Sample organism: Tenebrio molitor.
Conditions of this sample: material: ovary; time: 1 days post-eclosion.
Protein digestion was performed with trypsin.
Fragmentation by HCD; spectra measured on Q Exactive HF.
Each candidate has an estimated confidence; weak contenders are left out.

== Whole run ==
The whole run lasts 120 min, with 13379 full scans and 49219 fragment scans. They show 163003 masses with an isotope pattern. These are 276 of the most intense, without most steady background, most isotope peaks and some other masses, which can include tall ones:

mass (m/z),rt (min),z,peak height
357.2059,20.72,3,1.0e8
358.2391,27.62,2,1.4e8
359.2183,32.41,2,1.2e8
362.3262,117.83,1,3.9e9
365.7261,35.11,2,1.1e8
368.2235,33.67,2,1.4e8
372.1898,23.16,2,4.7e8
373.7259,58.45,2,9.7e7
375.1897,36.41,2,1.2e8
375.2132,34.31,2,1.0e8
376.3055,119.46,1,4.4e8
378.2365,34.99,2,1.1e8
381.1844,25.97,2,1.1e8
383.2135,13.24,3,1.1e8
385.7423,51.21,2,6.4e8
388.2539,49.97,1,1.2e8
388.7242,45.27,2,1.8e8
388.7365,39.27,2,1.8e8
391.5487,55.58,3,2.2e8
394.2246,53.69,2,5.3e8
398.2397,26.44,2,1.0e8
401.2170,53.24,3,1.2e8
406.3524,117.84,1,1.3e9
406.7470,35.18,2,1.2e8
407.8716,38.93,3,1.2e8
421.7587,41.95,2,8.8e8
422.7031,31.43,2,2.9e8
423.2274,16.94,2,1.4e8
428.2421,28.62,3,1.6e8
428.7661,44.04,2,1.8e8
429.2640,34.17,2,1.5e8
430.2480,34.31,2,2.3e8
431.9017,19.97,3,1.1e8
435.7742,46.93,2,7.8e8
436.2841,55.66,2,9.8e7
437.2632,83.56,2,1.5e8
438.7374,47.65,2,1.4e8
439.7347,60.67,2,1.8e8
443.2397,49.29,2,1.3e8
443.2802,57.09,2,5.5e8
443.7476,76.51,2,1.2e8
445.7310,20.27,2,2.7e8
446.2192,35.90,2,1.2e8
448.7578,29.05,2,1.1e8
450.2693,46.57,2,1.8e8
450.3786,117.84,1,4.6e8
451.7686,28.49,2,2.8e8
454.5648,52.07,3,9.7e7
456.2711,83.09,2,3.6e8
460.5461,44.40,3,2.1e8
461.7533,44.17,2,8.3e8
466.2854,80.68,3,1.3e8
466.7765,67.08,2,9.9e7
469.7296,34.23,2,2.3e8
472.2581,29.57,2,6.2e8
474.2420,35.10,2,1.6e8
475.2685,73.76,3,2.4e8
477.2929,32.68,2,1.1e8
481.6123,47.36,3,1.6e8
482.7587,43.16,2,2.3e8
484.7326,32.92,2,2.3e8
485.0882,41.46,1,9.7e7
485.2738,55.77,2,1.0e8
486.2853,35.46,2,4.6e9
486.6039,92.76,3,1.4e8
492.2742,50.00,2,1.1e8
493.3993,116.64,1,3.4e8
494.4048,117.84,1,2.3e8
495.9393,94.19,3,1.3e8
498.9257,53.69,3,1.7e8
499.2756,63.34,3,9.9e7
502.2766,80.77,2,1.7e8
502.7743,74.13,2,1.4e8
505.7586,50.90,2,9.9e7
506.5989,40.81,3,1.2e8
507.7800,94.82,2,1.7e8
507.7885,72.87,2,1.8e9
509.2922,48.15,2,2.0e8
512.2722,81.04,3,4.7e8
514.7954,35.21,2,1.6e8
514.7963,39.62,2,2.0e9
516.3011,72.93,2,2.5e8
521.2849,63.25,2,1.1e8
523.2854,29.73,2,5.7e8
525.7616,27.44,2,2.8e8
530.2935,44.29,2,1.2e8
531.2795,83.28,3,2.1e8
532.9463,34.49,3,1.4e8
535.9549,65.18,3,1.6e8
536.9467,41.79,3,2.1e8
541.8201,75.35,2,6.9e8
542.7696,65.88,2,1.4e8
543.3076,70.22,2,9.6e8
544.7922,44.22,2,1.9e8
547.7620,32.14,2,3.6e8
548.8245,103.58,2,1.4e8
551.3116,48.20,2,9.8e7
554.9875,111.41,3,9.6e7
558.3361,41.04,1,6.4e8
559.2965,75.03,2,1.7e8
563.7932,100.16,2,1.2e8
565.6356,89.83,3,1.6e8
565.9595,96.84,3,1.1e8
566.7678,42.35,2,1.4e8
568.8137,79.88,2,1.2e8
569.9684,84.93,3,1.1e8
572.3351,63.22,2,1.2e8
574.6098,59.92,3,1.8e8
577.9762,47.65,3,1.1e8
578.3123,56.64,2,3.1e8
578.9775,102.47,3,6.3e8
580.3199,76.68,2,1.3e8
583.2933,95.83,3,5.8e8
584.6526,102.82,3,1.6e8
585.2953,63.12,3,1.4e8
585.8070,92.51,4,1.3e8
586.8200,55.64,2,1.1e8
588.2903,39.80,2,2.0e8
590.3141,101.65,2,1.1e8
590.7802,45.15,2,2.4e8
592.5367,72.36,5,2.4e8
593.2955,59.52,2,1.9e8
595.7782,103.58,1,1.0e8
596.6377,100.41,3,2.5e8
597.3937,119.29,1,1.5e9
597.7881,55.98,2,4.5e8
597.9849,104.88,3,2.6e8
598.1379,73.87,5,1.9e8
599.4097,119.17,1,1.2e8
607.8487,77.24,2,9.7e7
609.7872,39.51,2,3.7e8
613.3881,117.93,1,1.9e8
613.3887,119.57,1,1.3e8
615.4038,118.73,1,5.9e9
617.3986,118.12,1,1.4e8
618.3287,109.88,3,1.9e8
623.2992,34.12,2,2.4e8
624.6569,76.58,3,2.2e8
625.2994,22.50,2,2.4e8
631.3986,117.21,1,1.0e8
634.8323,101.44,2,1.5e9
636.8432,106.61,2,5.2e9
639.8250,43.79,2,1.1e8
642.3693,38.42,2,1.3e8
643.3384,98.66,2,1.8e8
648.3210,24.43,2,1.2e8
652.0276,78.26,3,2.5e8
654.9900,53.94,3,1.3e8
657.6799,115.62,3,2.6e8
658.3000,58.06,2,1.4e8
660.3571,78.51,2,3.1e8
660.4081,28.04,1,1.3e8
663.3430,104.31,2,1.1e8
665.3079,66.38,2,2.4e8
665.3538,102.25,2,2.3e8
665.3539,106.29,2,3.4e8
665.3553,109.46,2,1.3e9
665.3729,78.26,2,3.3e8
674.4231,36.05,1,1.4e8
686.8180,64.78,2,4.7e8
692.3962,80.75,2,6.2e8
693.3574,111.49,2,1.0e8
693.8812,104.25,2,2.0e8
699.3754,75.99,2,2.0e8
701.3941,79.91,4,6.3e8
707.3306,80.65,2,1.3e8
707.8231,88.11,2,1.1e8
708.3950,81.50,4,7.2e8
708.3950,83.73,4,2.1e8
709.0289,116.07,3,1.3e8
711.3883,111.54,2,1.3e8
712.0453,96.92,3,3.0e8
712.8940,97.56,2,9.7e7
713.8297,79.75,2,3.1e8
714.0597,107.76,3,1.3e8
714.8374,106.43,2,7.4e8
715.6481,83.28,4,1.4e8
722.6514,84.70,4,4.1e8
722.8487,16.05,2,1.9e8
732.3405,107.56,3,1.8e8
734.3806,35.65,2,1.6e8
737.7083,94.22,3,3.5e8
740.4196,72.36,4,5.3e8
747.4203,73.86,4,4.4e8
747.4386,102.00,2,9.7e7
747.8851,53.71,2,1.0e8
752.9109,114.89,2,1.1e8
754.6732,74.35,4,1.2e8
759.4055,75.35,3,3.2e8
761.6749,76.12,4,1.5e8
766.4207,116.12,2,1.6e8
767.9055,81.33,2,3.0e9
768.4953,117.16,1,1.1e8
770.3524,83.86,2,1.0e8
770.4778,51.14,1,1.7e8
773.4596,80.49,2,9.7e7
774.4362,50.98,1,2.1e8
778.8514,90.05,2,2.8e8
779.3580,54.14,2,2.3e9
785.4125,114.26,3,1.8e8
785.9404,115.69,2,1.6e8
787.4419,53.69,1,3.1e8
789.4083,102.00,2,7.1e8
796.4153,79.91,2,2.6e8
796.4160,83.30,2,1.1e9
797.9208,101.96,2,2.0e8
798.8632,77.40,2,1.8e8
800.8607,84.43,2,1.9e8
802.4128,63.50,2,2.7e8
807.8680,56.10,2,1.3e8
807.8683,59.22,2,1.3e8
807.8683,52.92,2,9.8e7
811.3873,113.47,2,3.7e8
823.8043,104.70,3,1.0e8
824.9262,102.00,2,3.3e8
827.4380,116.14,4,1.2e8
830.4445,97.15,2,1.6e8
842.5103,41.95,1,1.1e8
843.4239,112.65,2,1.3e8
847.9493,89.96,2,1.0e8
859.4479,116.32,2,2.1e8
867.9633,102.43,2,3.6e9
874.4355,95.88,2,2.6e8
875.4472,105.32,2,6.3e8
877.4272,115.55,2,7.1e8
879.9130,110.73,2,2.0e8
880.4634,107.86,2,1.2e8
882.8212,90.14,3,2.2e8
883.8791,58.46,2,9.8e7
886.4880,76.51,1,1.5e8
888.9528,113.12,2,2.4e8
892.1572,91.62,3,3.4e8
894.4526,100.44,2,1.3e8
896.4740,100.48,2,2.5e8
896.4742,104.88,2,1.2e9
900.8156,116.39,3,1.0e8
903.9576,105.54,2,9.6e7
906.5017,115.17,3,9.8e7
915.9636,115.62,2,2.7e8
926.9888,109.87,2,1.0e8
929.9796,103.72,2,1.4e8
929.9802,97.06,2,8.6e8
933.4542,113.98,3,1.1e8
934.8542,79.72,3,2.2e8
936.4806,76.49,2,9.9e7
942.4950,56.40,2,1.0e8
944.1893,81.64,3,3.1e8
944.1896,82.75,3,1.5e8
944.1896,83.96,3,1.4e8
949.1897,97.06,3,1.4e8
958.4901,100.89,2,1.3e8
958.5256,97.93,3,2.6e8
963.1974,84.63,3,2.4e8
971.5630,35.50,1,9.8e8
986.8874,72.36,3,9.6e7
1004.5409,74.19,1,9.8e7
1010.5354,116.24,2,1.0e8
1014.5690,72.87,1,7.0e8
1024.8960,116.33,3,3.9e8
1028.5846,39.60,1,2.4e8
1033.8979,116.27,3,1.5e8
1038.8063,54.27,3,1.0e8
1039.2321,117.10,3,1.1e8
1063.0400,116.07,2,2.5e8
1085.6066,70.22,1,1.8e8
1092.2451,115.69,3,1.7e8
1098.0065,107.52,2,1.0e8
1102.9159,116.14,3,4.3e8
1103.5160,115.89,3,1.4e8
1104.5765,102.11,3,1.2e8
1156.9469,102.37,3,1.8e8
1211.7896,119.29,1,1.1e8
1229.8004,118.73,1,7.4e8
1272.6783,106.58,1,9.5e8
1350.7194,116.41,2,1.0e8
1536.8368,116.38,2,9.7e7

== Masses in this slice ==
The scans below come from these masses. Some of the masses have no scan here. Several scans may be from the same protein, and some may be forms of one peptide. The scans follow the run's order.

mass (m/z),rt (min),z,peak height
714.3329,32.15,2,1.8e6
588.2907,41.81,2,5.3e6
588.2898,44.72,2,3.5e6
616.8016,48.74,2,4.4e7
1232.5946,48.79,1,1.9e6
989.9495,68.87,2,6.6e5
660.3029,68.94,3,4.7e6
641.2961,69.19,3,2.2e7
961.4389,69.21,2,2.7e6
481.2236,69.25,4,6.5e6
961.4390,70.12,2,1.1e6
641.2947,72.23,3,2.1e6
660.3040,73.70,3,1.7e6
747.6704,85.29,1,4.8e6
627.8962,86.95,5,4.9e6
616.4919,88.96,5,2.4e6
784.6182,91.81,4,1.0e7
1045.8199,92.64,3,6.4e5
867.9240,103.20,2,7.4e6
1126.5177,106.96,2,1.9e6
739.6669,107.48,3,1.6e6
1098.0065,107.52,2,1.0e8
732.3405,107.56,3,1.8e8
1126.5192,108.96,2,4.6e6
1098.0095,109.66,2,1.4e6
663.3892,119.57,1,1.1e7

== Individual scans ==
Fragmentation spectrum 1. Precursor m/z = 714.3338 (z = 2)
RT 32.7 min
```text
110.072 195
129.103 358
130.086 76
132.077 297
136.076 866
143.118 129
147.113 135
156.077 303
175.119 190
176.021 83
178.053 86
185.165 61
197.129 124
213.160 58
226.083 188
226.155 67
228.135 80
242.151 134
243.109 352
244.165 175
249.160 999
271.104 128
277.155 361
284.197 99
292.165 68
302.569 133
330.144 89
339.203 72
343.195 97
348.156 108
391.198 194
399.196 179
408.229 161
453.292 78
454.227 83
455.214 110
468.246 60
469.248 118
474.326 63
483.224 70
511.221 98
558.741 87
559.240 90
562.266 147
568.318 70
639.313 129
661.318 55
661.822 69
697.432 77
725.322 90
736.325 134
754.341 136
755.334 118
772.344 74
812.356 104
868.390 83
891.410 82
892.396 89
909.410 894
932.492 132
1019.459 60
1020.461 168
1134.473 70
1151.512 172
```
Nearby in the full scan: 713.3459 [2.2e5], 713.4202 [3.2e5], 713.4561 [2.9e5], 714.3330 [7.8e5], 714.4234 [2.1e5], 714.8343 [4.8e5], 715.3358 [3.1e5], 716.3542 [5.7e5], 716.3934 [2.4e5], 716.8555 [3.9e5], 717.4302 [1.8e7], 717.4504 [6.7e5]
Fragment matches: 156.077 is y1, 271.104 is y2, 399.196 is y3, 562.266 is y4, 725.322 is y5, 812.356 is y6, 909.410 is y7, 455.214 is y7^2+, 1151.512 is y9, 277.155 is b2, 391.198 is b3, 891.410 is y7-H2O, 1019.459 is y8-H2O, 1134.473 is y9-NH3, 249.160 is a2, 228.135 is IN internal, 243.109 is NQ internal, 292.165 is YK internal, 330.144 is PSY-H2O internal, 348.156 is PSY internal, 511.221 is PSYY internal, 639.313 is PSYYK internal, 754.341 is PSYYKD internal, 110.072 is Imm-H, 136.076 is Imm-Y
Best match: YINQPSYYKDH
ID confidence: 99%
From: Uncharacterized protein (GEV33_014427, A0A8J6H608)

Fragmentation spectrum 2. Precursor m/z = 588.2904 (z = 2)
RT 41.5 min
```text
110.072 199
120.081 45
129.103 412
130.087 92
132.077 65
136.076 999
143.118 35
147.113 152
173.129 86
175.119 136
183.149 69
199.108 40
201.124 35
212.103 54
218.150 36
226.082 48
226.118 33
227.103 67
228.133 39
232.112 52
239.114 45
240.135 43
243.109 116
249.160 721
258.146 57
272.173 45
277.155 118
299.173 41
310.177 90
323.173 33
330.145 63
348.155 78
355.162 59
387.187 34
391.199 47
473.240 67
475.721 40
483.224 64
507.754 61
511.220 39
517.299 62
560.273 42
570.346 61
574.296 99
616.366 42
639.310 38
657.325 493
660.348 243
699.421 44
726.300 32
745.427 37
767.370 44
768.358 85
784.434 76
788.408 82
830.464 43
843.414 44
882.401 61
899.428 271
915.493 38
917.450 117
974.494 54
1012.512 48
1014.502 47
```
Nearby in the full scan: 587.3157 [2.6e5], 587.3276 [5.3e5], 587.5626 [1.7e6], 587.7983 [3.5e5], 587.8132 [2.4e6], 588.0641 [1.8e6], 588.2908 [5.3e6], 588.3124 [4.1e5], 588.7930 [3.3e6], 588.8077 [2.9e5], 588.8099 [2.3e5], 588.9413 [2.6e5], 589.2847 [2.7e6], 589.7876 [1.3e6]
Compared with scan 1, the neutral mass is about 252.09 Da lighter. The peaks in common include that scan's b2 and b3. Moved by the same mass: scan 1's y3 to 147.113 (y1 here), y4 to 310.177 (y2 here), y5 to 473.240 (y3 here), y6 to 560.273 (y4 here), y7 to 657.325 (y5 here).
Fragment matches: 147.113 is y1, 310.177 is y2, 473.240 is y3, 560.273 is y4, 657.325 is y5, 899.428 is y7, 1012.512 is y8, 277.155 is b2, 391.199 is b3, 129.103 is y1-H2O, 130.087 is y1-NH3, 639.310 is y5-H2O, 767.370 is y6-H2O, 768.358 is y6-NH3, 882.401 is y7-NH3, 249.160 is a2, 226.118 is QP internal, 228.133 is IN internal, 243.109 is NQ internal, 330.145 is PSY-H2O internal, 348.155 is PSY internal, 511.220 is PSYY internal, 136.076 is Imm-Y
Best match: YINQPSYYK
ID confidence: 99%
From: Uncharacterized protein (GEV33_014427, A0A8J6H608)

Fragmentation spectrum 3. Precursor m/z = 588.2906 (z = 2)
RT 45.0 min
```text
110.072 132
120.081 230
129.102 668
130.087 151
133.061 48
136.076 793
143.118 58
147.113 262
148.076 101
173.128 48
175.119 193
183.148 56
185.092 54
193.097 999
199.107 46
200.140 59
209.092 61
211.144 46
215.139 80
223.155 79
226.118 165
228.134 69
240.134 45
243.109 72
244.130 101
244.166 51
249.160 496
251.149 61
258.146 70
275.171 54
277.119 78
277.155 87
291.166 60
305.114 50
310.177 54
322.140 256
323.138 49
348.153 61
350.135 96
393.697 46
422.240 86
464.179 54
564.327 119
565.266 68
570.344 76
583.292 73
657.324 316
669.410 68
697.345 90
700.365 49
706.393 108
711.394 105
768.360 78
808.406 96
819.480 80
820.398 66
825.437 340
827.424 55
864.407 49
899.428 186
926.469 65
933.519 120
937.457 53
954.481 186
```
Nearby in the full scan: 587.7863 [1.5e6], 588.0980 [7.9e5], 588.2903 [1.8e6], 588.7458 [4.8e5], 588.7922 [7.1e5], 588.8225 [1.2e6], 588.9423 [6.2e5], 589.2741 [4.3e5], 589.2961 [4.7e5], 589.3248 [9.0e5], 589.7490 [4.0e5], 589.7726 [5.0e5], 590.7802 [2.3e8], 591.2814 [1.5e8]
Same precursor as scan 2, but 4 min later. The peaks in common include that scan's b2, y1, y2, y5 and y7.
Fragment matches: 147.113 is y1, 310.177 is y2, 657.324 is y5, 899.428 is y7, 277.155 is b2, 129.102 is y1-H2O, 130.087 is y1-NH3, 768.360 is y6-NH3, 249.160 is a2, 348.153 is PSY internal, 136.076 is Imm-Y
Best match: YINQPSYYK
ID confidence: 99%
From: Uncharacterized protein (GEV33_014427, A0A8J6H608)

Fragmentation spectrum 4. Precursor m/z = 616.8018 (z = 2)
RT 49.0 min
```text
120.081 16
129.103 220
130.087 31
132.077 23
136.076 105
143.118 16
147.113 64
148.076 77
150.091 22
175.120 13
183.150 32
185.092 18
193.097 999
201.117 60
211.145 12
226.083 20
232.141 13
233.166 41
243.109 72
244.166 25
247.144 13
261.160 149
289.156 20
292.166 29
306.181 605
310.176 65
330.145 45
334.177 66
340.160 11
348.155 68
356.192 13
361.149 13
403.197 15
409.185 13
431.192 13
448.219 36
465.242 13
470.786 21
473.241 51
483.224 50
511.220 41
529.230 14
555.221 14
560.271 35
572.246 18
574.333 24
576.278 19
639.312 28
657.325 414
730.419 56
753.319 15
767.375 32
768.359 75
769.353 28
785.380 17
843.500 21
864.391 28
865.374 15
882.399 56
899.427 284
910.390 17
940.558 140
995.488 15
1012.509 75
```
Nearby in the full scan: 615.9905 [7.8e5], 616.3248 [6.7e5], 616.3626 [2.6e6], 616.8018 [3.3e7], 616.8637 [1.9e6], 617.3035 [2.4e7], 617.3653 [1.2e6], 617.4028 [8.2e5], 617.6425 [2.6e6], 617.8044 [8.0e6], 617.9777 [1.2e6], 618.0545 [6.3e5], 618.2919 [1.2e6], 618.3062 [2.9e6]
Against scan 3, this peptide measures about 57.02 Da heavier. The peaks in common include that scan's y1, y2, y5 and y7. Shifted by that mass: that scan's b2 to 334.177.
Fragment matches: 147.113 is y1, 310.176 is y2, 473.241 is y3, 560.271 is y4, 657.325 is y5, 785.380 is y6, 899.427 is y7, 1012.509 is y8, 334.177 is b2, 448.219 is b3, 576.278 is b4, 129.103 is y1-H2O, 130.087 is y1-NH3, 292.166 is y2-H2O, 639.312 is y5-H2O, 767.375 is y6-H2O, 768.359 is y6-NH3, 882.399 is y7-NH3, 995.488 is y8-NH3, 431.192 is b3-NH3, 193.097 is a1, 306.181 is a2, 185.092 is PS internal, 243.109 is NQ internal, 330.145 is PSY-H2O internal, 340.160 is NQP internal, 348.155 is PSY internal, 356.192 is INQ internal, 511.220 is PSYY internal, 136.076 is Imm-Y
Best match: [Carbamidomethyl]-YINQPSYYK
ID confidence: 85%
Alternative assignments: anything else [15%]
From: Uncharacterized protein (GEV33_014427, A0A8J6H608)

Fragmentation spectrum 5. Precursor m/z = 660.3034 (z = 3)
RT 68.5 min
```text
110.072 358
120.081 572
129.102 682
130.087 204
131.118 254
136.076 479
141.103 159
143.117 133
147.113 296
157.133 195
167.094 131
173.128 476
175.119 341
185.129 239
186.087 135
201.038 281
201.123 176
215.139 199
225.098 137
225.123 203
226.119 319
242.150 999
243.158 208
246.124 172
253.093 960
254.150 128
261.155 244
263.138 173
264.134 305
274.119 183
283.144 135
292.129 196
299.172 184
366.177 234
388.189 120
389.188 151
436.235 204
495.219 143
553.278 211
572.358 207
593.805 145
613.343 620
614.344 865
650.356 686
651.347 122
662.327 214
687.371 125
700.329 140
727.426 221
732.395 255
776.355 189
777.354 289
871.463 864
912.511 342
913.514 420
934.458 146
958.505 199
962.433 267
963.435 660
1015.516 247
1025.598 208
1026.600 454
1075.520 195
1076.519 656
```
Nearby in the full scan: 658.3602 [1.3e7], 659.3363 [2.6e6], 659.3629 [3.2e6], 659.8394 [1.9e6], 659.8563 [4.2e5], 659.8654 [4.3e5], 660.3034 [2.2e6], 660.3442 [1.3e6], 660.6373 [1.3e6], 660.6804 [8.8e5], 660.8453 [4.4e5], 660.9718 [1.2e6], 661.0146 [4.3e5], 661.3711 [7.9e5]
Fragment matches: 147.113 is y1, 261.155 is y2, 700.329 is y5, 253.093 is b2, 366.177 is b3, 495.219 is b4, 129.102 is y1-H2O, 130.087 is y1-NH3, 225.098 is a2, 110.072 is Imm-H, 120.081 is Imm-F, 136.076 is Imm-Y
Best match: DHIEIAENYH[Carbamidomethyl]FYENK
ID confidence: 20%
Alternative assignments: DHIEIAE[Carbamidomethyl]NYHFYENK [15%]; anything else [65%]
Positional isomers that this scan does not fully resolve.
From: Uncharacterized protein (GEV33_014427, A0A8J6H608), if the peptide is right

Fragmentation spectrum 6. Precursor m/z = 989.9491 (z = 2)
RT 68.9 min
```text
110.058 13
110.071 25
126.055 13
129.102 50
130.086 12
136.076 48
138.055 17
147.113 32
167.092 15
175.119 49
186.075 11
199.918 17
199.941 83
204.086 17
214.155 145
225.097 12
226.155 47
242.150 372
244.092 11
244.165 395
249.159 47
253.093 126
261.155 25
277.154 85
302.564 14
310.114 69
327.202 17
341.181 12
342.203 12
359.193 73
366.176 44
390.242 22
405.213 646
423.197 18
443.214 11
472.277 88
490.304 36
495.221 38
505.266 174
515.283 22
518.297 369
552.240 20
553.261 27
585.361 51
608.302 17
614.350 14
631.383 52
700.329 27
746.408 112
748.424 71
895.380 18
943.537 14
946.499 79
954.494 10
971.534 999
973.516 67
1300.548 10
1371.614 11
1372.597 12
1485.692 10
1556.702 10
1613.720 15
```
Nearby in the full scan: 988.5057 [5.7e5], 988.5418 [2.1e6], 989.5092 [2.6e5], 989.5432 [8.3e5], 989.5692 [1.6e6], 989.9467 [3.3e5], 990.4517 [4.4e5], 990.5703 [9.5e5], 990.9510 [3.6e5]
Fragment matches: 147.113 is y1, 261.155 is y2, 553.261 is y4, 700.329 is y5, 1300.548 is y9, 1613.720 is y12, 253.093 is b2, 366.176 is b3, 495.221 is b4, 608.302 is b5, 129.102 is y1-H2O, 130.086 is y1-NH3, 225.097 is a2, 110.071 is Imm-H, 136.076 is Imm-Y
Best match: DHIEIAENYH[Carbamidomethyl]FYENK
ID confidence: 25%
Alternative assignments: DHIEIAE[Carbamidomethyl]NYHFYENK [10%]; anything else [65%]
Positional isomers that this scan does not fully resolve.
From: Uncharacterized protein (GEV33_014427, A0A8J6H608), if the peptide is right

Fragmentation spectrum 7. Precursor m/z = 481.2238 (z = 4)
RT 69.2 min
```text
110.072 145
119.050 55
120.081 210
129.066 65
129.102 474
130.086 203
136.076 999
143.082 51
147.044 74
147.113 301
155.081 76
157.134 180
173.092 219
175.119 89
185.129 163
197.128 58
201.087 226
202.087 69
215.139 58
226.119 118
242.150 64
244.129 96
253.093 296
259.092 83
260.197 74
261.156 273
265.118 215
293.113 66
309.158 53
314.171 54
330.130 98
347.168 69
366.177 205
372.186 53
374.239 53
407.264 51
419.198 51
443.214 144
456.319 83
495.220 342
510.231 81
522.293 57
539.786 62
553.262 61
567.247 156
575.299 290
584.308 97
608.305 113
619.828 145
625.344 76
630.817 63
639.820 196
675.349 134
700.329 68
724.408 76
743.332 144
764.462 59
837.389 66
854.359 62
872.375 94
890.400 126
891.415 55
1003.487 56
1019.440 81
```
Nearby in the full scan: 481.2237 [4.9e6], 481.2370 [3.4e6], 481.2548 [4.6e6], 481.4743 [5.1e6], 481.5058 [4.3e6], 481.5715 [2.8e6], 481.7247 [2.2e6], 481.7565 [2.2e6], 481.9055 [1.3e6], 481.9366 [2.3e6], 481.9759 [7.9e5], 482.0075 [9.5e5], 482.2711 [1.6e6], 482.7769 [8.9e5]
Fragment matches: 147.113 is y1, 261.156 is y2, 553.262 is y4, 700.329 is y5, 837.389 is y6, 419.198 is y6^2+, 253.093 is b2, 366.177 is b3, 495.220 is b4, 608.305 is b5, 129.102 is y1-H2O, 130.086 is y1-NH3, 244.129 is y2-NH3, 372.186 is y3-H2O, 173.092 is AE-CO internal, 201.087 is AE internal, 265.118 is YE-CO internal, 293.113 is YE internal, 110.072 is Imm-H, 120.081 is Imm-F, 136.076 is Imm-Y
Best match: DHIEIAENYHFYENK
ID confidence: 99%
From: Uncharacterized protein (GEV33_014427, A0A8J6H608)
Further peaks fit a co-eluting peptide: IAEELQAAEDKVNHLNK, charge 4, m/z 481.25; its peaks: 185.129 is b2, 314.171 is b3, 374.239 is y3, 443.214 is b4, 625.344 is y5, 724.408 is y6

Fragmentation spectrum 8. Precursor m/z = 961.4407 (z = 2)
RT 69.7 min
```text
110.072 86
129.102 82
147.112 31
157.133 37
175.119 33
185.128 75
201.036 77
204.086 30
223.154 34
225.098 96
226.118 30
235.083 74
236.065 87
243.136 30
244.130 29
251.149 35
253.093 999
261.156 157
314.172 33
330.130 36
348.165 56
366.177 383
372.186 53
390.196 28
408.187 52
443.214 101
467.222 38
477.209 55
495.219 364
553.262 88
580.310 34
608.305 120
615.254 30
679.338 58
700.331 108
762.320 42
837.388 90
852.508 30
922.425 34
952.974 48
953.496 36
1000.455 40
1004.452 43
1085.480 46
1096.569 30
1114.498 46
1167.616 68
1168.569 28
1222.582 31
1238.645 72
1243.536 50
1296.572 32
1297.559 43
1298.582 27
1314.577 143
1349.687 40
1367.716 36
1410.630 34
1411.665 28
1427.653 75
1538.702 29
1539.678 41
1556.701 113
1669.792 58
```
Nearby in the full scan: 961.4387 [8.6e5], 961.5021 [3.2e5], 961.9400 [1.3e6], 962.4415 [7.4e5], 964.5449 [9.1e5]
The same neutral mass as scan 7, at another charge and at about the same time. The peaks in common include scan 7's b3, b4, b5, y1, y2, y4, y5 and y6.
Fragment matches: 147.112 is y1, 261.156 is y2, 390.196 is y3, 553.262 is y4, 700.331 is y5, 837.388 is y6, 1000.455 is y7, 1114.498 is y8, 1243.536 is y9, 1314.577 is y10, 1427.653 is y11, 1556.701 is y12, 1669.792 is y13, 253.093 is b2, 366.177 is b3, 495.219 is b4, 608.305 is b5, 679.338 is b6, 922.425 is b8, 1085.480 is b9, 129.102 is y1-H2O, 244.130 is y2-NH3, 372.186 is y3-H2O, 1296.572 is y10-H2O, 1297.559 is y10-NH3, 1410.630 is y11-NH3, 1538.702 is y12-H2O, 1539.678 is y12-NH3, 235.083 is b2-H2O, 348.165 is b3-H2O, 477.209 is b4-H2O, 225.098 is a2, 467.222 is a4, 580.310 is a5, 223.154 is HI-CO internal, 243.136 is IE internal, 251.149 is HI internal, 110.072 is Imm-H
Best match: DHIEIAENYHFYENK
ID confidence: 99%
From: Uncharacterized protein (GEV33_014427, A0A8J6H608)
Further peaks fit a co-eluting peptide: IAEELQAAEDKVNHLNK, charge 2, m/z 961.50; its peaks: 185.128 is b2, 314.172 is b3, 443.214 is b4, 852.508 is y7, 1096.569 is y9, 1167.616 is y10, 1238.645 is y11

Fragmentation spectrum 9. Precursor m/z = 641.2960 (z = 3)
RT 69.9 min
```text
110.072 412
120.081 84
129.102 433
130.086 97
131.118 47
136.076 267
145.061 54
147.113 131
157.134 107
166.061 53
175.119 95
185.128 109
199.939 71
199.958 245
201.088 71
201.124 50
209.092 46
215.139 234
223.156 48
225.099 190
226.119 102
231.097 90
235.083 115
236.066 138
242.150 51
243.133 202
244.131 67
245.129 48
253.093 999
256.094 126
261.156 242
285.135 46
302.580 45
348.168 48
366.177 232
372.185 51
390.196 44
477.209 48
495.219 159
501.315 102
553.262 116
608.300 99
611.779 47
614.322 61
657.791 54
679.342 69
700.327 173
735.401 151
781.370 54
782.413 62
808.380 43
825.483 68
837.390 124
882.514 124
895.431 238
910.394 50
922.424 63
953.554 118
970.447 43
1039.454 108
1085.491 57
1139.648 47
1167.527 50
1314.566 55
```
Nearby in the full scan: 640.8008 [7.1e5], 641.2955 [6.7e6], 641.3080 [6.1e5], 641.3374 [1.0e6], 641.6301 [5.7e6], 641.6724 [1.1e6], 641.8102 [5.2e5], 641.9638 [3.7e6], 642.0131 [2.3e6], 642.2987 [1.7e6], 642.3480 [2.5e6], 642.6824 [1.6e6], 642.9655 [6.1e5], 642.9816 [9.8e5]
The same neutral mass as scan 7, in a different charge state. The peaks in common include that scan's b3, b4, b5, y1, y2, y4, y5 and y6.
Fragment matches: 147.113 is y1, 261.156 is y2, 390.196 is y3, 553.262 is y4, 700.327 is y5, 837.390 is y6, 1314.566 is y10, 657.791 is y10^2+, 253.093 is b2, 366.177 is b3, 495.219 is b4, 608.300 is b5, 679.342 is b6, 808.380 is b7, 922.424 is b8, 1085.491 is b9, 611.779 is b10^2+, 129.102 is y1-H2O, 130.086 is y1-NH3, 244.131 is y2-NH3, 372.185 is y3-H2O, 235.083 is b2-H2O, 348.168 is b3-H2O, 477.209 is b4-H2O, 225.099 is a2, 157.134 is IA-CO internal, 185.128 is IA internal, 201.088 is AE internal, 215.139 is IE-CO internal, 243.133 is IE internal, 285.135 is HF internal, 110.072 is Imm-H, 120.081 is Imm-F, 136.076 is Imm-Y
Best match: DHIEIAENYHFYENK
ID confidence: 99%
From: Uncharacterized protein (GEV33_014427, A0A8J6H608)

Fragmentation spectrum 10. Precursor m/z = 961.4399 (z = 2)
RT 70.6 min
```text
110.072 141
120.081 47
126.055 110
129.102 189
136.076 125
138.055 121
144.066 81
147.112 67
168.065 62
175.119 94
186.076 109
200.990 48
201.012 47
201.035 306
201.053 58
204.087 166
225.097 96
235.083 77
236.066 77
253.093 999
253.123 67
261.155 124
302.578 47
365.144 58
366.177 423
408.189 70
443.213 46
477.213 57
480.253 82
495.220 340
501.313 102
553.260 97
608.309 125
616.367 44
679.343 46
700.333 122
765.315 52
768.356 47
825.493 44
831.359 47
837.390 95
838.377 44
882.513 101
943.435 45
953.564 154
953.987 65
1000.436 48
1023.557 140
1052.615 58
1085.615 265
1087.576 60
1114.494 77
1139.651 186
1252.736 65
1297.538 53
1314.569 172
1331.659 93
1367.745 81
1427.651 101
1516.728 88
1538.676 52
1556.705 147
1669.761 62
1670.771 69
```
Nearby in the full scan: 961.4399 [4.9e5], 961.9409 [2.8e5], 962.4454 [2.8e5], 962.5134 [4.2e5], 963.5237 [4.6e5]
Same neutral mass as scan 7, at another charge. Recurring here: that scan's b3, b4, b5, y1, y2, y4, y5 and y6.
Fragment matches: 147.112 is y1, 261.155 is y2, 553.260 is y4, 700.333 is y5, 837.390 is y6, 1000.436 is y7, 1114.494 is y8, 1314.569 is y10, 1427.651 is y11, 1556.705 is y12, 1669.761 is y13, 253.093 is b2, 366.177 is b3, 495.220 is b4, 608.309 is b5, 679.343 is b6, 831.359 is b13^2+, 129.102 is y1-H2O, 1297.538 is y10-NH3, 1538.676 is y12-H2O, 235.083 is b2-H2O, 477.213 is b4-H2O, 225.097 is a2, 443.213 is EIAE internal, 110.072 is Imm-H, 120.081 is Imm-F, 136.076 is Imm-Y, 1670.771 is y13 iso1
Best match: DHIEIAENYHFYENK
ID confidence: 99%
From: Uncharacterized protein (GEV33_014427, A0A8J6H608)

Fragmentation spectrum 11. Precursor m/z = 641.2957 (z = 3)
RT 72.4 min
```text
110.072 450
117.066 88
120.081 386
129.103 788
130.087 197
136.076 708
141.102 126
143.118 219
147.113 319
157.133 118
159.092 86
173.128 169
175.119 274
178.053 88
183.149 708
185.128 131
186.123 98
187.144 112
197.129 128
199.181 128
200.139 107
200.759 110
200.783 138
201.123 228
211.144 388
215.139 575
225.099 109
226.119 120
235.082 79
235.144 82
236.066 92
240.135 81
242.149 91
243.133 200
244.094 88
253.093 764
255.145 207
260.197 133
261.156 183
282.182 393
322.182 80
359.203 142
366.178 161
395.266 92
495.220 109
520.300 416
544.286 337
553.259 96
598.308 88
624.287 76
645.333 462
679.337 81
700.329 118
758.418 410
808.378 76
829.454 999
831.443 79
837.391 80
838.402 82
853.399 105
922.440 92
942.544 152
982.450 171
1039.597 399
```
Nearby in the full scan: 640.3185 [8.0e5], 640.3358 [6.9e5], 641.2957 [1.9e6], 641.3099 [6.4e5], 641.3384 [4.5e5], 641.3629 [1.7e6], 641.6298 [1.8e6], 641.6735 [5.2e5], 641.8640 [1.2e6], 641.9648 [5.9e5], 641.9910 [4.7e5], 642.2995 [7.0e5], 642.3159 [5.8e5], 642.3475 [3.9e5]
Same neutral mass as scan 10, at another charge, but 2 min later. Recurring here: scan 10's b3, b4, b6, y1, y2, y4, y5 and y6.
Fragment matches: 147.113 is y1, 261.156 is y2, 553.259 is y4, 700.329 is y5, 837.391 is y6, 253.093 is b2, 366.178 is b3, 495.220 is b4, 679.337 is b6, 808.378 is b7, 922.440 is b8, 129.103 is y1-H2O, 130.087 is y1-NH3, 982.450 is y7-H2O, 235.082 is b2-H2O, 225.099 is a2, 110.072 is Imm-H, 120.081 is Imm-F, 136.076 is Imm-Y
Best match: DHIEIAENYHFYENK
ID confidence: 99%
From: Uncharacterized protein (GEV33_014427, A0A8J6H608)

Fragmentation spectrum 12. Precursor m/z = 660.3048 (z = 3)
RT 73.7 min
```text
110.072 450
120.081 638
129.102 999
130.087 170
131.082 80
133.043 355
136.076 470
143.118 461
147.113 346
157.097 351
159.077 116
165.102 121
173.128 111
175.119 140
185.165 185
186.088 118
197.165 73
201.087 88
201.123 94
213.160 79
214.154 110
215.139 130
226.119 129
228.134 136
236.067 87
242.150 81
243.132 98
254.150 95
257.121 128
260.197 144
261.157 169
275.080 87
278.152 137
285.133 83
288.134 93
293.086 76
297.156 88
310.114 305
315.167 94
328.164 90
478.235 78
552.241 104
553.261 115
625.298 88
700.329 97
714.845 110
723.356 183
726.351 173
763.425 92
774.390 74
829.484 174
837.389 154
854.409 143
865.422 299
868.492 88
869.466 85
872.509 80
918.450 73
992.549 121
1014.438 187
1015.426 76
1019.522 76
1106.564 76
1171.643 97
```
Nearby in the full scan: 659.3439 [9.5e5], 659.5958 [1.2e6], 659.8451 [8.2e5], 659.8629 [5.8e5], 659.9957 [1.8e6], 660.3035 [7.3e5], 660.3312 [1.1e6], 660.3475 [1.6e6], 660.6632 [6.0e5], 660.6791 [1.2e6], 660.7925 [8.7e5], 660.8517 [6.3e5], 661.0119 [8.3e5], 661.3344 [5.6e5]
Fragment matches: 147.113 is y1, 261.157 is y2, 131.082 is y2^2+, 553.261 is y4, 700.329 is y5, 837.389 is y6, 310.114 is b2, 552.241 is b4, 129.102 is y1-H2O, 130.087 is y1-NH3, 110.072 is Imm-H, 120.081 is Imm-F, 136.076 is Imm-Y
Best match: DH[Carbamidomethyl]IEIAENYHFYENK
ID confidence: 35%
Alternative assignments: [Carbamidomethyl]-DHIEIAENYHFYENK [25%]; D[Carbamidomethyl]HIEIAENYHFYENK [10%]; anything else [30%]
Positional isomers that this scan does not fully resolve.
From: Uncharacterized protein (GEV33_014427, A0A8J6H608), if the peptide is right

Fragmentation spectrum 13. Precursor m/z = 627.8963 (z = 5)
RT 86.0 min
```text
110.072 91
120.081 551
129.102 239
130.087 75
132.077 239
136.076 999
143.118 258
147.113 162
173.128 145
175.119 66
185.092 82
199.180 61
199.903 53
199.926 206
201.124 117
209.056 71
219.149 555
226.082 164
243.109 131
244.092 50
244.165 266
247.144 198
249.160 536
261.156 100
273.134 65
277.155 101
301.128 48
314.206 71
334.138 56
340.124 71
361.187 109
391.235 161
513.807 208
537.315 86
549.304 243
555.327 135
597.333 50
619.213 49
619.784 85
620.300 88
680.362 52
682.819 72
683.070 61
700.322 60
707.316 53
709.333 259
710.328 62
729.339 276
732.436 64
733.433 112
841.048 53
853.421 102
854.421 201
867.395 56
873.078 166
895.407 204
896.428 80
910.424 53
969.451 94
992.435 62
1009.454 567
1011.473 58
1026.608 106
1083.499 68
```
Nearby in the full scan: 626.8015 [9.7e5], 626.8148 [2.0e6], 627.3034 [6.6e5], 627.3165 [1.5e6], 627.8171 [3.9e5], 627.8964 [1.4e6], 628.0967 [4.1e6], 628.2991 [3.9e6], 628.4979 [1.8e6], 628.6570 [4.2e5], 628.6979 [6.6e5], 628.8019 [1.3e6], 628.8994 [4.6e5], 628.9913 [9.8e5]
Fragment matches: 147.113 is y1, 261.156 is y2, 700.322 is y5, 873.078 is y20^3+, 277.155 is b2, 1011.473 is b16^2+, 129.102 is y1-H2O, 130.087 is y1-NH3, 249.160 is a2, 110.072 is Imm-H, 120.081 is Imm-F, 136.076 is Imm-Y
Best match: YINQPSYYKDH[Carbamidomethyl]IEIAENYHFYENK
ID confidence: 10%
Alternative assignments: YINQPSYYKDHIEIAENYH[Carbamidomethyl]FYENK [10%]; YINQPSYYKDHIEIAE[Carbamidomethyl]NYHFYENK [5%]; YINQPSYYKDHIE[Carbamidomethyl]IAENYHFYENK [5%]; anything else [70%]
Positional isomers that this scan does not fully resolve.
From: Uncharacterized protein (GEV33_014427, A0A8J6H608), if the peptide is right

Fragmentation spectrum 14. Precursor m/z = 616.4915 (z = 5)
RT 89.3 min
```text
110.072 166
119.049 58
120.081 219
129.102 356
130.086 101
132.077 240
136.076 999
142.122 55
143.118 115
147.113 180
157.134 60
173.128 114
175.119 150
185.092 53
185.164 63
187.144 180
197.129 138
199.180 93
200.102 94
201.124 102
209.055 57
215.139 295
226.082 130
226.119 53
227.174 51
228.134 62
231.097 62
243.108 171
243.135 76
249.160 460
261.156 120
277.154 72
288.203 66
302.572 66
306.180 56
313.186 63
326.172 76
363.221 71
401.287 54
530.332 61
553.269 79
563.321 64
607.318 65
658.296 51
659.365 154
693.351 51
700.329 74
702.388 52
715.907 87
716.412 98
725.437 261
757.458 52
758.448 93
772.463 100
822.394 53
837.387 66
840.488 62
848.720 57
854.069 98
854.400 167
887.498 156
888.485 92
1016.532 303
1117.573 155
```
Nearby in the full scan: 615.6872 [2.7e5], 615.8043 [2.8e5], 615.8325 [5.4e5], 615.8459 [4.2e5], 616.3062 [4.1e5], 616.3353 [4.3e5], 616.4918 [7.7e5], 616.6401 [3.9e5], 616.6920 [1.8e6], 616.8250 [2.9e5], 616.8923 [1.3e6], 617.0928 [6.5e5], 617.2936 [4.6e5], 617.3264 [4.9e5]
Compared with scan 8, this peptide measures about 1156.55 Da heavier. Shared peaks include that scan's y1, y2, y5 and y6.
Fragment matches: 147.113 is y1, 261.156 is y2, 700.329 is y5, 837.387 is y6, 854.069 is y20^3+, 277.154 is b2, 129.102 is y1-H2O, 130.086 is y1-NH3, 249.160 is a2, 110.072 is Imm-H, 120.081 is Imm-F, 136.076 is Imm-Y, 854.400 is y20^3+ iso1
Best match: YINQPSYYKDHIEIAENYHFYENK
ID confidence: 90%
From: Uncharacterized protein (GEV33_014427, A0A8J6H608)

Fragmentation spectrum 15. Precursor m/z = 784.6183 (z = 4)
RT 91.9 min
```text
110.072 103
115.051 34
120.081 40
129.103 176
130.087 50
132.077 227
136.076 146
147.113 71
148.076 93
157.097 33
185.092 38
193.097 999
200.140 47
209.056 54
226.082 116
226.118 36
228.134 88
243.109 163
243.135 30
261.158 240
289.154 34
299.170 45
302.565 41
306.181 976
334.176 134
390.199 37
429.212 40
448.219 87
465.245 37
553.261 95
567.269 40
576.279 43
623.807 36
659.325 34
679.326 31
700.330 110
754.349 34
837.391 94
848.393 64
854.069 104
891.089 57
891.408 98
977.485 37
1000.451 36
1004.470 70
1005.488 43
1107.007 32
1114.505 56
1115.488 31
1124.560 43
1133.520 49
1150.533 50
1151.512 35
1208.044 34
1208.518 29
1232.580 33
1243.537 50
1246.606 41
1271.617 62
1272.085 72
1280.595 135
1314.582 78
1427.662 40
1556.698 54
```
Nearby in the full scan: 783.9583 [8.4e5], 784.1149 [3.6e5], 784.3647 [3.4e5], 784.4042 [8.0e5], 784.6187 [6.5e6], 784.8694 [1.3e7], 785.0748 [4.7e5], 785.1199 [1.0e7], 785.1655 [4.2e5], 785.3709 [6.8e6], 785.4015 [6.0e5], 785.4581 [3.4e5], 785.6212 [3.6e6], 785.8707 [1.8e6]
Compared with scan 14, the neutral mass is about 57.02 Da heavier. The peaks in common include that scan's y1, y2, y5, y6 and y20^3+. Moved by the same mass: scan 14's b2 to 334.176.
Fragment matches: 147.113 is y1, 261.158 is y2, 390.199 is y3, 553.261 is y4, 700.330 is y5, 837.391 is y6, 1000.451 is y7, 1114.505 is y8, 1243.537 is y9, 1314.582 is y10, 1427.662 is y11, 1556.698 is y12, 1107.007 is y17^2+, 1280.595 is y20^2+, 854.069 is y20^3+, 334.176 is b2, 448.219 is b3, 576.279 is b4, 129.103 is y1-H2O, 130.087 is y1-NH3, 1272.085 is y20-NH3^2+, 193.097 is a1, 306.181 is a2, 157.097 is PS-CO internal, 185.092 is PS internal, 200.140 is IN-CO internal, 226.118 is QP internal, 228.134 is IN internal, 243.109 is NQ internal, 243.135 is IE internal, 110.072 is Imm-H, 120.081 is Imm-F, 136.076 is Imm-Y
Best match: [Carbamidomethyl]-YINQPSYYKDHIEIAENYHFYENK
ID confidence: 70%
Alternative assignments: anything else [30%]
From: Uncharacterized protein (GEV33_014427, A0A8J6H608), if the peptide is right

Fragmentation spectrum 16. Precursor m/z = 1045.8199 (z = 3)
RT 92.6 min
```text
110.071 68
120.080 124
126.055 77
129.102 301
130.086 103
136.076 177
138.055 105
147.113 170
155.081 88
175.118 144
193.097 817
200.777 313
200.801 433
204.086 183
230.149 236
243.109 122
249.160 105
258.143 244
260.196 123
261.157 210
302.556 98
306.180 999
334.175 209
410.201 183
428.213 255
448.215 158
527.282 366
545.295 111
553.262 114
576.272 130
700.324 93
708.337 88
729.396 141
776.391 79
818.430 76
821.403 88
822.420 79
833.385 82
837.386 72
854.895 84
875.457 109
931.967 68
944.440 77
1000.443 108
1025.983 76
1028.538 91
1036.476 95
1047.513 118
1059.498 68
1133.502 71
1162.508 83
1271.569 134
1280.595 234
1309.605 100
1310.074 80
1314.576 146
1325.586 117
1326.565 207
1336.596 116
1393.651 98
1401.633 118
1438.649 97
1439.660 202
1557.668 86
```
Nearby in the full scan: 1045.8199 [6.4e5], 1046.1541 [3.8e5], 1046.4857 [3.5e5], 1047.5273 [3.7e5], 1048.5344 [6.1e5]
Fragment matches: 147.113 is y1, 261.157 is y2, 553.262 is y4, 700.324 is y5, 837.386 is y6, 1000.443 is y7, 1314.576 is y10, 1280.595 is y20^2+, 1401.633 is y22^2+, 334.175 is b2, 448.215 is b3, 576.272 is b4, 854.895 is b13^2+, 129.102 is y1-H2O, 130.086 is y1-NH3, 1271.569 is y20-H2O^2+, 1059.498 is b17-H2O^2+, 193.097 is a1, 306.180 is a2, 243.109 is NQ internal, 428.213 is IAEN internal, 110.071 is Imm-H, 120.080 is Imm-F, 136.076 is Imm-Y
Best match: [Carbamidomethyl]-YINQPSYYKDHIEIAENYHFYENK
ID confidence: 35%
Alternative assignments: anything else [65%]
From: Uncharacterized protein (GEV33_014427, A0A8J6H608), if the peptide is right

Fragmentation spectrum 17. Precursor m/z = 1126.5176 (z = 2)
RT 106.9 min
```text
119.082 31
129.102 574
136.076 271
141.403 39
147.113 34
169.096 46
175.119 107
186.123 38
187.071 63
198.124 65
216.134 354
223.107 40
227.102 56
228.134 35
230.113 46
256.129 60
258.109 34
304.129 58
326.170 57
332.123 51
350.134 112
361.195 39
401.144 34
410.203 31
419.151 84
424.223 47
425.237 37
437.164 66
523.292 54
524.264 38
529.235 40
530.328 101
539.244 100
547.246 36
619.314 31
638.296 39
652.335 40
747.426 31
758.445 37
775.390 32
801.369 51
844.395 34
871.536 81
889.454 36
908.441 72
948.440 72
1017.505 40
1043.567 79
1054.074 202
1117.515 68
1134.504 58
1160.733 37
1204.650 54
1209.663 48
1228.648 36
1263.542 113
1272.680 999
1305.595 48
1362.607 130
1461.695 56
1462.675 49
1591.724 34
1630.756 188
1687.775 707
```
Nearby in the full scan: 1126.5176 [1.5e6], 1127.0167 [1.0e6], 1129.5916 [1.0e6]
Fragment matches: 175.119 is y1, 361.195 is y2, 524.264 is y3, 638.296 is y4, 801.369 is y5, 948.440 is y6, 1134.504 is y7, 1263.542 is y8, 1362.607 is y9, 1461.695 is y10, 1687.775 is y12, 844.395 is y12^2+, 908.441 is y13^2+, 187.071 is b2, 350.134 is b3, 437.164 is b4, 332.123 is b3-H2O, 419.151 is b4-H2O, 547.246 is b5-H2O, 1117.515 is p-H2O^2+, 326.170 is PEV internal, 425.237 is PEVV internal, 136.076 is Imm-Y
Best match: EGYSKPEVVEE[Carbamidomethyl]FYNYWR
ID confidence: 70%
Alternative assignments: anything else [30%]
From: Uncharacterized protein (GEV33_014427, A0A8J6H608), if the peptide is right

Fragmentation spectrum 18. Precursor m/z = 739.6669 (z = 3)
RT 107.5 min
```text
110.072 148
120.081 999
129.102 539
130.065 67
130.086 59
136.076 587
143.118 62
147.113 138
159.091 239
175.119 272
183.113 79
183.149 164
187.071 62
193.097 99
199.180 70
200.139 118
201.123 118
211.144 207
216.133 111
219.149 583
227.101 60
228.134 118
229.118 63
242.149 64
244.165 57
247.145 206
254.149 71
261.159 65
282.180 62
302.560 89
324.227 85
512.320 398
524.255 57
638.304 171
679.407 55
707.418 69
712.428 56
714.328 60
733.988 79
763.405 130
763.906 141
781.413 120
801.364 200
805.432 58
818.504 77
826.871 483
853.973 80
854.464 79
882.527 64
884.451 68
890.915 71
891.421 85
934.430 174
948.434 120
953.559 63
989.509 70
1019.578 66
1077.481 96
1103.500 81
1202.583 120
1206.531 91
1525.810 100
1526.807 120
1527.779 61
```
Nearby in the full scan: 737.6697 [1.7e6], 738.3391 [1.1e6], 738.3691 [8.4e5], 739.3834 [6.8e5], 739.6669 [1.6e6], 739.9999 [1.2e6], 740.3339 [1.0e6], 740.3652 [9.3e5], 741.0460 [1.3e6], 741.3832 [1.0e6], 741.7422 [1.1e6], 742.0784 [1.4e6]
Fragment matches: 175.119 is y1, 524.255 is y3, 638.304 is y4, 801.364 is y5, 948.434 is y6, 1077.481 is y7, 826.871 is y12^2+, 890.915 is y13^2+, 934.430 is y14^2+, 187.071 is b2, 733.988 is p-NH3^3+, 120.081 is Imm-F, 136.076 is Imm-Y, 159.091 is Imm-W, 891.421 is y13^2+ iso1
Best match: EGYSKPEVVEEFYNYWR, carrying a sodium ion in place of a proton (+21.982 Da) at an undetermined site
ID confidence: 90%
From: Uncharacterized protein (GEV33_014427, A0A8J6H608)

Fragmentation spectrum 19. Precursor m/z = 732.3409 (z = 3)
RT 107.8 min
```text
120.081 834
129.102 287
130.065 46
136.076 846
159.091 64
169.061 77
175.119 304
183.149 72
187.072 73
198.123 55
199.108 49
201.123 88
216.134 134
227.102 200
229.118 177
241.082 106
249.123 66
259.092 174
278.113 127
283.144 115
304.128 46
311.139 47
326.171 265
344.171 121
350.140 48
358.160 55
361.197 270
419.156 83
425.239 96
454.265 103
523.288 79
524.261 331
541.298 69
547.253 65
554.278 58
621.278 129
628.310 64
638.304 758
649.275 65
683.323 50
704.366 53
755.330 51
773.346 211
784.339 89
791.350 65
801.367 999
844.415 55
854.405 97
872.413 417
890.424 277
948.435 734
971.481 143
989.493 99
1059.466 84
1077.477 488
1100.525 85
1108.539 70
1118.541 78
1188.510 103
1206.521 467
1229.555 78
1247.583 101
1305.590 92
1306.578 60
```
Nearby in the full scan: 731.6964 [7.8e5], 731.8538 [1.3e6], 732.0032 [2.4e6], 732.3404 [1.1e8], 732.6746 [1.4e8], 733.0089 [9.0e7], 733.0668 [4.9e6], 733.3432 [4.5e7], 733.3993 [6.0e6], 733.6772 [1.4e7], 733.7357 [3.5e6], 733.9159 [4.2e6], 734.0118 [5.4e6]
Relative to scan 18, the neutral mass is about 21.98 Da lighter. Recurring here: that scan's b2, y1, y3, y4, y5, y6 and y7.
Fragment matches: 175.119 is y1, 361.197 is y2, 524.261 is y3, 638.304 is y4, 801.367 is y5, 948.435 is y6, 1077.477 is y7, 1206.521 is y8, 1305.590 is y9, 187.072 is b2, 791.350 is b7, 890.424 is b8, 989.493 is b9, 1118.541 is b10, 1247.583 is b11, 344.171 is y2-NH3, 621.278 is y4-NH3, 311.139 is y4-NH3^2+, 784.339 is y5-NH3, 1059.466 is y7-H2O, 1188.510 is y8-H2O, 169.061 is b2-H2O, 419.156 is b4-H2O, 547.253 is b5-H2O, 773.346 is b7-H2O, 872.413 is b8-H2O, 971.481 is b9-H2O, 1100.525 is b10-H2O, 198.123 is SK-H2O internal, 199.108 is PE-CO internal, 201.123 is EV-CO internal, 216.134 is SK internal, 227.102 is PE internal, 229.118 is EV internal, 241.082 is EE-H2O internal, 259.092 is EE internal, 278.113 is YN internal, 326.171 is PEV internal, 358.160 is VEE internal, 425.239 is PEVV internal, 454.265 is KPEV internal, 554.278 is PEVVE internal, 683.323 is PEVVEE internal, 120.081 is Imm-F, 136.076 is Imm-Y, 159.091 is Imm-W
Best match: EGYSKPEVVEEFYNYWR
ID confidence: 99%
From: Uncharacterized protein (GEV33_014427, A0A8J6H608)

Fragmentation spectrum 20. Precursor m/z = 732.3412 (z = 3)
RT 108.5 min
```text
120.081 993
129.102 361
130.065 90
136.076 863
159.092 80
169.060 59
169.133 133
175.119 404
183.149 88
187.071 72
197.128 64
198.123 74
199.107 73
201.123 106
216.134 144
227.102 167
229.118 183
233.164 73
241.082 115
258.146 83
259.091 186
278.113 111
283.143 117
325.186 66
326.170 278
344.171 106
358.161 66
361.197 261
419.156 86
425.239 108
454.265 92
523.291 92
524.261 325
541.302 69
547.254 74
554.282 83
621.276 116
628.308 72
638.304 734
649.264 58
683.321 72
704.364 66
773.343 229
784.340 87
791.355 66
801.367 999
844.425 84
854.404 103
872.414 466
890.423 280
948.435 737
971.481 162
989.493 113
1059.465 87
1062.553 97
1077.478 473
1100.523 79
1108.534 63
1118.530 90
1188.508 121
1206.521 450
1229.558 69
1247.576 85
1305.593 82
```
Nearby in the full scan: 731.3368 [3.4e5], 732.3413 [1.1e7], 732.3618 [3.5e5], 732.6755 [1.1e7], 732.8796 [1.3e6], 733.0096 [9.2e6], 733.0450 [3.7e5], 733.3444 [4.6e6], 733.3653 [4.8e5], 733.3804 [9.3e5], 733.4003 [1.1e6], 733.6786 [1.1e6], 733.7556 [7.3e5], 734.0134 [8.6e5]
Same precursor as scan 19. Recurring here: scan 19's y2, y3, y4, y5, y6, y7, y8 and y9.
Fragment matches: 175.119 is y1, 361.197 is y2, 524.261 is y3, 638.304 is y4, 801.367 is y5, 948.435 is y6, 1077.478 is y7, 1206.521 is y8, 1305.593 is y9, 187.071 is b2, 791.355 is b7, 890.423 is b8, 989.493 is b9, 1118.530 is b10, 1247.576 is b11, 344.171 is y2-NH3, 621.276 is y4-NH3, 784.340 is y5-NH3, 1059.465 is y7-H2O, 1188.508 is y8-H2O, 169.060 is b2-H2O, 419.156 is b4-H2O, 547.254 is b5-H2O, 773.343 is b7-H2O, 872.414 is b8-H2O, 971.481 is b9-H2O, 1100.523 is b10-H2O, 1229.558 is b11-H2O, 198.123 is SK-H2O internal, 199.107 is PE-CO internal, 201.123 is EV-CO internal, 216.134 is SK internal, 227.102 is PE internal, 229.118 is EV internal, 241.082 is EE-H2O internal, 259.091 is EE internal, 278.113 is YN internal, 326.170 is PEV internal, 358.161 is VEE internal, 425.239 is PEVV internal, 454.265 is KPEV internal, 554.282 is PEVVE internal, 683.321 is PEVVEE internal, 120.081 is Imm-F, 136.076 is Imm-Y, 159.092 is Imm-W
Best match: EGYSKPEVVEEFYNYWR
ID confidence: 99%
From: Uncharacterized protein (GEV33_014427, A0A8J6H608)

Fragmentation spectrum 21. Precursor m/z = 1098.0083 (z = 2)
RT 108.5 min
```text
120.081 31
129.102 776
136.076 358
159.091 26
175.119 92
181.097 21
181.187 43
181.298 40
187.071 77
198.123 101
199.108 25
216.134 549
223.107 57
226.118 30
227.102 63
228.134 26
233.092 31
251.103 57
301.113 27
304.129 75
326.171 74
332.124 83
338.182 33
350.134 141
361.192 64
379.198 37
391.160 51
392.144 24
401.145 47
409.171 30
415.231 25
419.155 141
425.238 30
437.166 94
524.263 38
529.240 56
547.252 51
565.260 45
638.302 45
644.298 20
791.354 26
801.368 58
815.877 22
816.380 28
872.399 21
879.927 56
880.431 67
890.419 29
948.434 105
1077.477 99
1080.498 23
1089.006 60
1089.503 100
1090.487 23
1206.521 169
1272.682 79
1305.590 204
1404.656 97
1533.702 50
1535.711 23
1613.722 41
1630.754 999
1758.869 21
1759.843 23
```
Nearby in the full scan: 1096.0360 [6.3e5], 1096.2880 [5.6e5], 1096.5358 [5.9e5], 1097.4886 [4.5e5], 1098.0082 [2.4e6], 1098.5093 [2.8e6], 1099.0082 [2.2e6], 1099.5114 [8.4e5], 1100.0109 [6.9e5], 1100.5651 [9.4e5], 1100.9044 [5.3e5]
The same neutral mass as scan 20, in a different charge state and at about the same time. Shared peaks include scan 20's y1, y3, y4, y5, y6, y7, y8 and y9.
Fragment matches: 175.119 is y1, 524.263 is y3, 638.302 is y4, 801.368 is y5, 948.434 is y6, 1077.477 is y7, 1206.521 is y8, 1305.590 is y9, 1404.656 is y10, 1533.702 is y11, 1630.754 is y12, 815.877 is y12^2+, 879.927 is y13^2+, 187.071 is b2, 350.134 is b3, 437.166 is b4, 565.260 is b5, 791.354 is b7, 890.419 is b8, 1613.722 is y12-NH3, 332.124 is b3-H2O, 419.155 is b4-H2O, 547.252 is b5-H2O, 644.298 is b6-H2O, 409.171 is a4, 1089.006 is p-H2O^2+, 198.123 is SK-H2O internal, 199.108 is PE-CO internal, 216.134 is SK internal, 223.107 is YS-CO internal, 227.102 is PE internal, 233.092 is YS-H2O internal, 251.103 is YS internal, 326.171 is PEV internal, 379.198 is YSK internal, 425.238 is PEVV internal, 120.081 is Imm-F, 136.076 is Imm-Y, 159.091 is Imm-W, 816.380 is y12^2+ iso1, 880.431 is y13^2+ iso1, 1089.503 is p-H2O^2+ iso1
Best match: EGYSKPEVVEEFYNYWR
ID confidence: 99%
From: Uncharacterized protein (GEV33_014427, A0A8J6H608)

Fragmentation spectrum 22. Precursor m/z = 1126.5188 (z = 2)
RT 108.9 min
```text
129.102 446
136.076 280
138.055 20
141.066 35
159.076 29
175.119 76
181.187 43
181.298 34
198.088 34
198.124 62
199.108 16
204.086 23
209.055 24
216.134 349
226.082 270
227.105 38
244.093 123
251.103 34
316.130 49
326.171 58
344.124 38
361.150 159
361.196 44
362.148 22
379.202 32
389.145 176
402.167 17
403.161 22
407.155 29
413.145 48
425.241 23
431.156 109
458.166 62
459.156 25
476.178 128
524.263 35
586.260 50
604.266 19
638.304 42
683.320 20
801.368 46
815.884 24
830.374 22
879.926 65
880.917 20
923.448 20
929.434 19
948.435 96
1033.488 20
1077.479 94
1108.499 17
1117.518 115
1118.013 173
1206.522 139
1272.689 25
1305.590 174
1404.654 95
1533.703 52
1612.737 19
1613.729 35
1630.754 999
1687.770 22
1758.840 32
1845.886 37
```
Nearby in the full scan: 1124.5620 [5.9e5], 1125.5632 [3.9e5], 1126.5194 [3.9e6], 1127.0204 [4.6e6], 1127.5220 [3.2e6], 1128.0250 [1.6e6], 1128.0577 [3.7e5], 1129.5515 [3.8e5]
Relative to scan 21, the neutral mass is about 57.02 Da heavier. The peaks in common include scan 21's y7, y8, y9, y10, y11, y12, y12^2+ and y13^2+. Shifted by that mass: that scan's b2 to 244.093, b3 to 407.155.
Fragment matches: 175.119 is y1, 361.196 is y2, 524.263 is y3, 638.304 is y4, 801.368 is y5, 948.435 is y6, 1077.479 is y7, 1206.522 is y8, 1305.590 is y9, 1404.654 is y10, 1533.703 is y11, 1630.754 is y12, 815.884 is y12^2+, 1758.840 is y13, 879.926 is y13^2+, 1845.886 is y14, 923.448 is y14^2+, 1033.488 is y16^2+, 244.093 is b2, 407.155 is b3, 1612.737 is y12-H2O, 1613.729 is y12-NH3, 226.082 is b2-H2O, 389.145 is b3-H2O, 476.178 is b4-H2O, 830.374 is b7-H2O, 929.434 is b8-H2O, 159.076 is a1, 1117.518 is p-H2O^2+, 1118.013 is p-NH3^2+, 198.124 is SK-H2O internal, 199.108 is PE-CO internal, 216.134 is SK internal, 227.105 is PE internal, 251.103 is YS internal, 326.171 is PEV internal, 425.241 is PEVV internal, 136.076 is Imm-Y
Best match: [Carbamidomethyl]-EGYSKPEVVEEFYNYWR
ID confidence: 65%
Alternative assignments: E[Carbamidomethyl]GYSKPEVVEEFYNYWR [20%]
Positional isomers that this scan does not fully resolve.
From: Uncharacterized protein (GEV33_014427, A0A8J6H608)

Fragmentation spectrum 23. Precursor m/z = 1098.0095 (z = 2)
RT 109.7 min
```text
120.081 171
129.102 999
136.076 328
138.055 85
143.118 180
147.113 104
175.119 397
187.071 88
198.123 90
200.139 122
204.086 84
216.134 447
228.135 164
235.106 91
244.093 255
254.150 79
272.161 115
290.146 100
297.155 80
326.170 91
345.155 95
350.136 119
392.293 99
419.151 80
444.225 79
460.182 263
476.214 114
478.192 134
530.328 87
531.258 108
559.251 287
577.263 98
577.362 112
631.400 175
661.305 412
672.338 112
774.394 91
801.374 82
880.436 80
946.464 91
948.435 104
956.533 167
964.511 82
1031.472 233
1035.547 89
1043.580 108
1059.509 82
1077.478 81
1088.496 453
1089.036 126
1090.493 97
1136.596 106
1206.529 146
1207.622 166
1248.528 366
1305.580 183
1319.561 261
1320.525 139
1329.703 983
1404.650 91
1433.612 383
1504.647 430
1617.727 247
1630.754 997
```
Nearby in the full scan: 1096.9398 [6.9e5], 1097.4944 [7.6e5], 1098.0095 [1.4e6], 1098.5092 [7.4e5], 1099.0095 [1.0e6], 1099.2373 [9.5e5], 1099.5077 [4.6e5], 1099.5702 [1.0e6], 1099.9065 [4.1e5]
Same precursor as scan 21. Recurring here: scan 21's y1, y5, y6, y7, y8, y9, y10 and y12.
Fragment matches: 175.119 is y1, 801.374 is y5, 948.435 is y6, 1077.478 is y7, 1206.529 is y8, 1305.580 is y9, 1404.650 is y10, 1630.754 is y12, 187.071 is b2, 350.136 is b3, 419.151 is b4-H2O, 326.170 is PEV internal, 120.081 is Imm-F, 136.076 is Imm-Y
Best match: EGYSKPEVVEEFYNYWR
ID confidence: 99%
From: Uncharacterized protein (GEV33_014427, A0A8J6H608)

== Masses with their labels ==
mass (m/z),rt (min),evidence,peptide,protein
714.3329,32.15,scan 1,YINQPSYYKDH,Uncharacterized protein (A0A8J6H608)
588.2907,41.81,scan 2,YINQPSYYK,Uncharacterized protein (A0A8J6H608)
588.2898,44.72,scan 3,YINQPSYYK,Uncharacterized protein (A0A8J6H608)
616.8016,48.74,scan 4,[Carbamidomethyl]-YINQPSYYK,Uncharacterized protein (A0A8J6H608)
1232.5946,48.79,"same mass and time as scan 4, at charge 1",[Carbamidomethyl]-YINQPSYYK,Uncharacterized protein (A0A8J6H608)
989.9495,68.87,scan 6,DHIEIAENYH[Carbamidomethyl]FYENK (only a guess),"Uncharacterized protein (A0A8J6H608), if the peptide is right"
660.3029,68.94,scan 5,DHIEIAENYH[Carbamidomethyl]FYENK (only a guess),"Uncharacterized protein (A0A8J6H608), if the peptide is right"
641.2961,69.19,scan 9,DHIEIAENYHFYENK,Uncharacterized protein (A0A8J6H608)
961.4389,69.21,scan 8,DHIEIAENYHFYENK,Uncharacterized protein (A0A8J6H608)
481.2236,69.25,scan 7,DHIEIAENYHFYENK,Uncharacterized protein (A0A8J6H608)
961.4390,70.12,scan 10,DHIEIAENYHFYENK,Uncharacterized protein (A0A8J6H608)
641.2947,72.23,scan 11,DHIEIAENYHFYENK,Uncharacterized protein (A0A8J6H608)
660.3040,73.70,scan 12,DH[Carbamidomethyl]IEIAENYHFYENK (only a guess),"Uncharacterized protein (A0A8J6H608), if the peptide is right"
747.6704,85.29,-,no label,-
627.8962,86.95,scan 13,YINQPSYYKDH[Carbamidomethyl]IEIAENYHFYENK (only a guess),"Uncharacterized protein (A0A8J6H608), if the peptide is right"
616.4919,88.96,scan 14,YINQPSYYKDHIEIAENYHFYENK,Uncharacterized protein (A0A8J6H608)
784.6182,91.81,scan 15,[Carbamidomethyl]-YINQPSYYKDHIEIAENYHFYENK (uncertain),"Uncharacterized protein (A0A8J6H608), if the peptide is right"
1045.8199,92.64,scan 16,[Carbamidomethyl]-YINQPSYYKDHIEIAENYHFYENK (only a guess),"Uncharacterized protein (A0A8J6H608), if the peptide is right"
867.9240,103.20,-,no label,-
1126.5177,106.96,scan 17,EGYSKPEVVEE[Carbamidomethyl]FYNYWR (uncertain),"Uncharacterized protein (A0A8J6H608), if the peptide is right"
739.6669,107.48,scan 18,EGYSKPEVVEEFYNYWR with a sodium ion in place of a proton (+21.982 Da); the site is not settled,Uncharacterized protein (A0A8J6H608)
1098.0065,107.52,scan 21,EGYSKPEVVEEFYNYWR,Uncharacterized protein (A0A8J6H608)
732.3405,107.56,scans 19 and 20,EGYSKPEVVEEFYNYWR,Uncharacterized protein (A0A8J6H608)
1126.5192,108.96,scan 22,[Carbamidomethyl]-EGYSKPEVVEEFYNYWR (site uncertain),Uncharacterized protein (A0A8J6H608)
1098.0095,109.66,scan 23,EGYSKPEVVEEFYNYWR,Uncharacterized protein (A0A8J6H608)
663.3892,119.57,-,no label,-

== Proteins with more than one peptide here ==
- Scans 1, 2, 3, 4, 7, 8, 9, 10, 11, 14, 18, 19, 20, 21, 22 and 23: 5 peptides of Uncharacterized protein (GEV33_014427, A0A8J6H608). These scans cover residues 40-80 of its 915 residues. Scans 5, 6, 12, 13, 15, 16 and 17 may belong here too.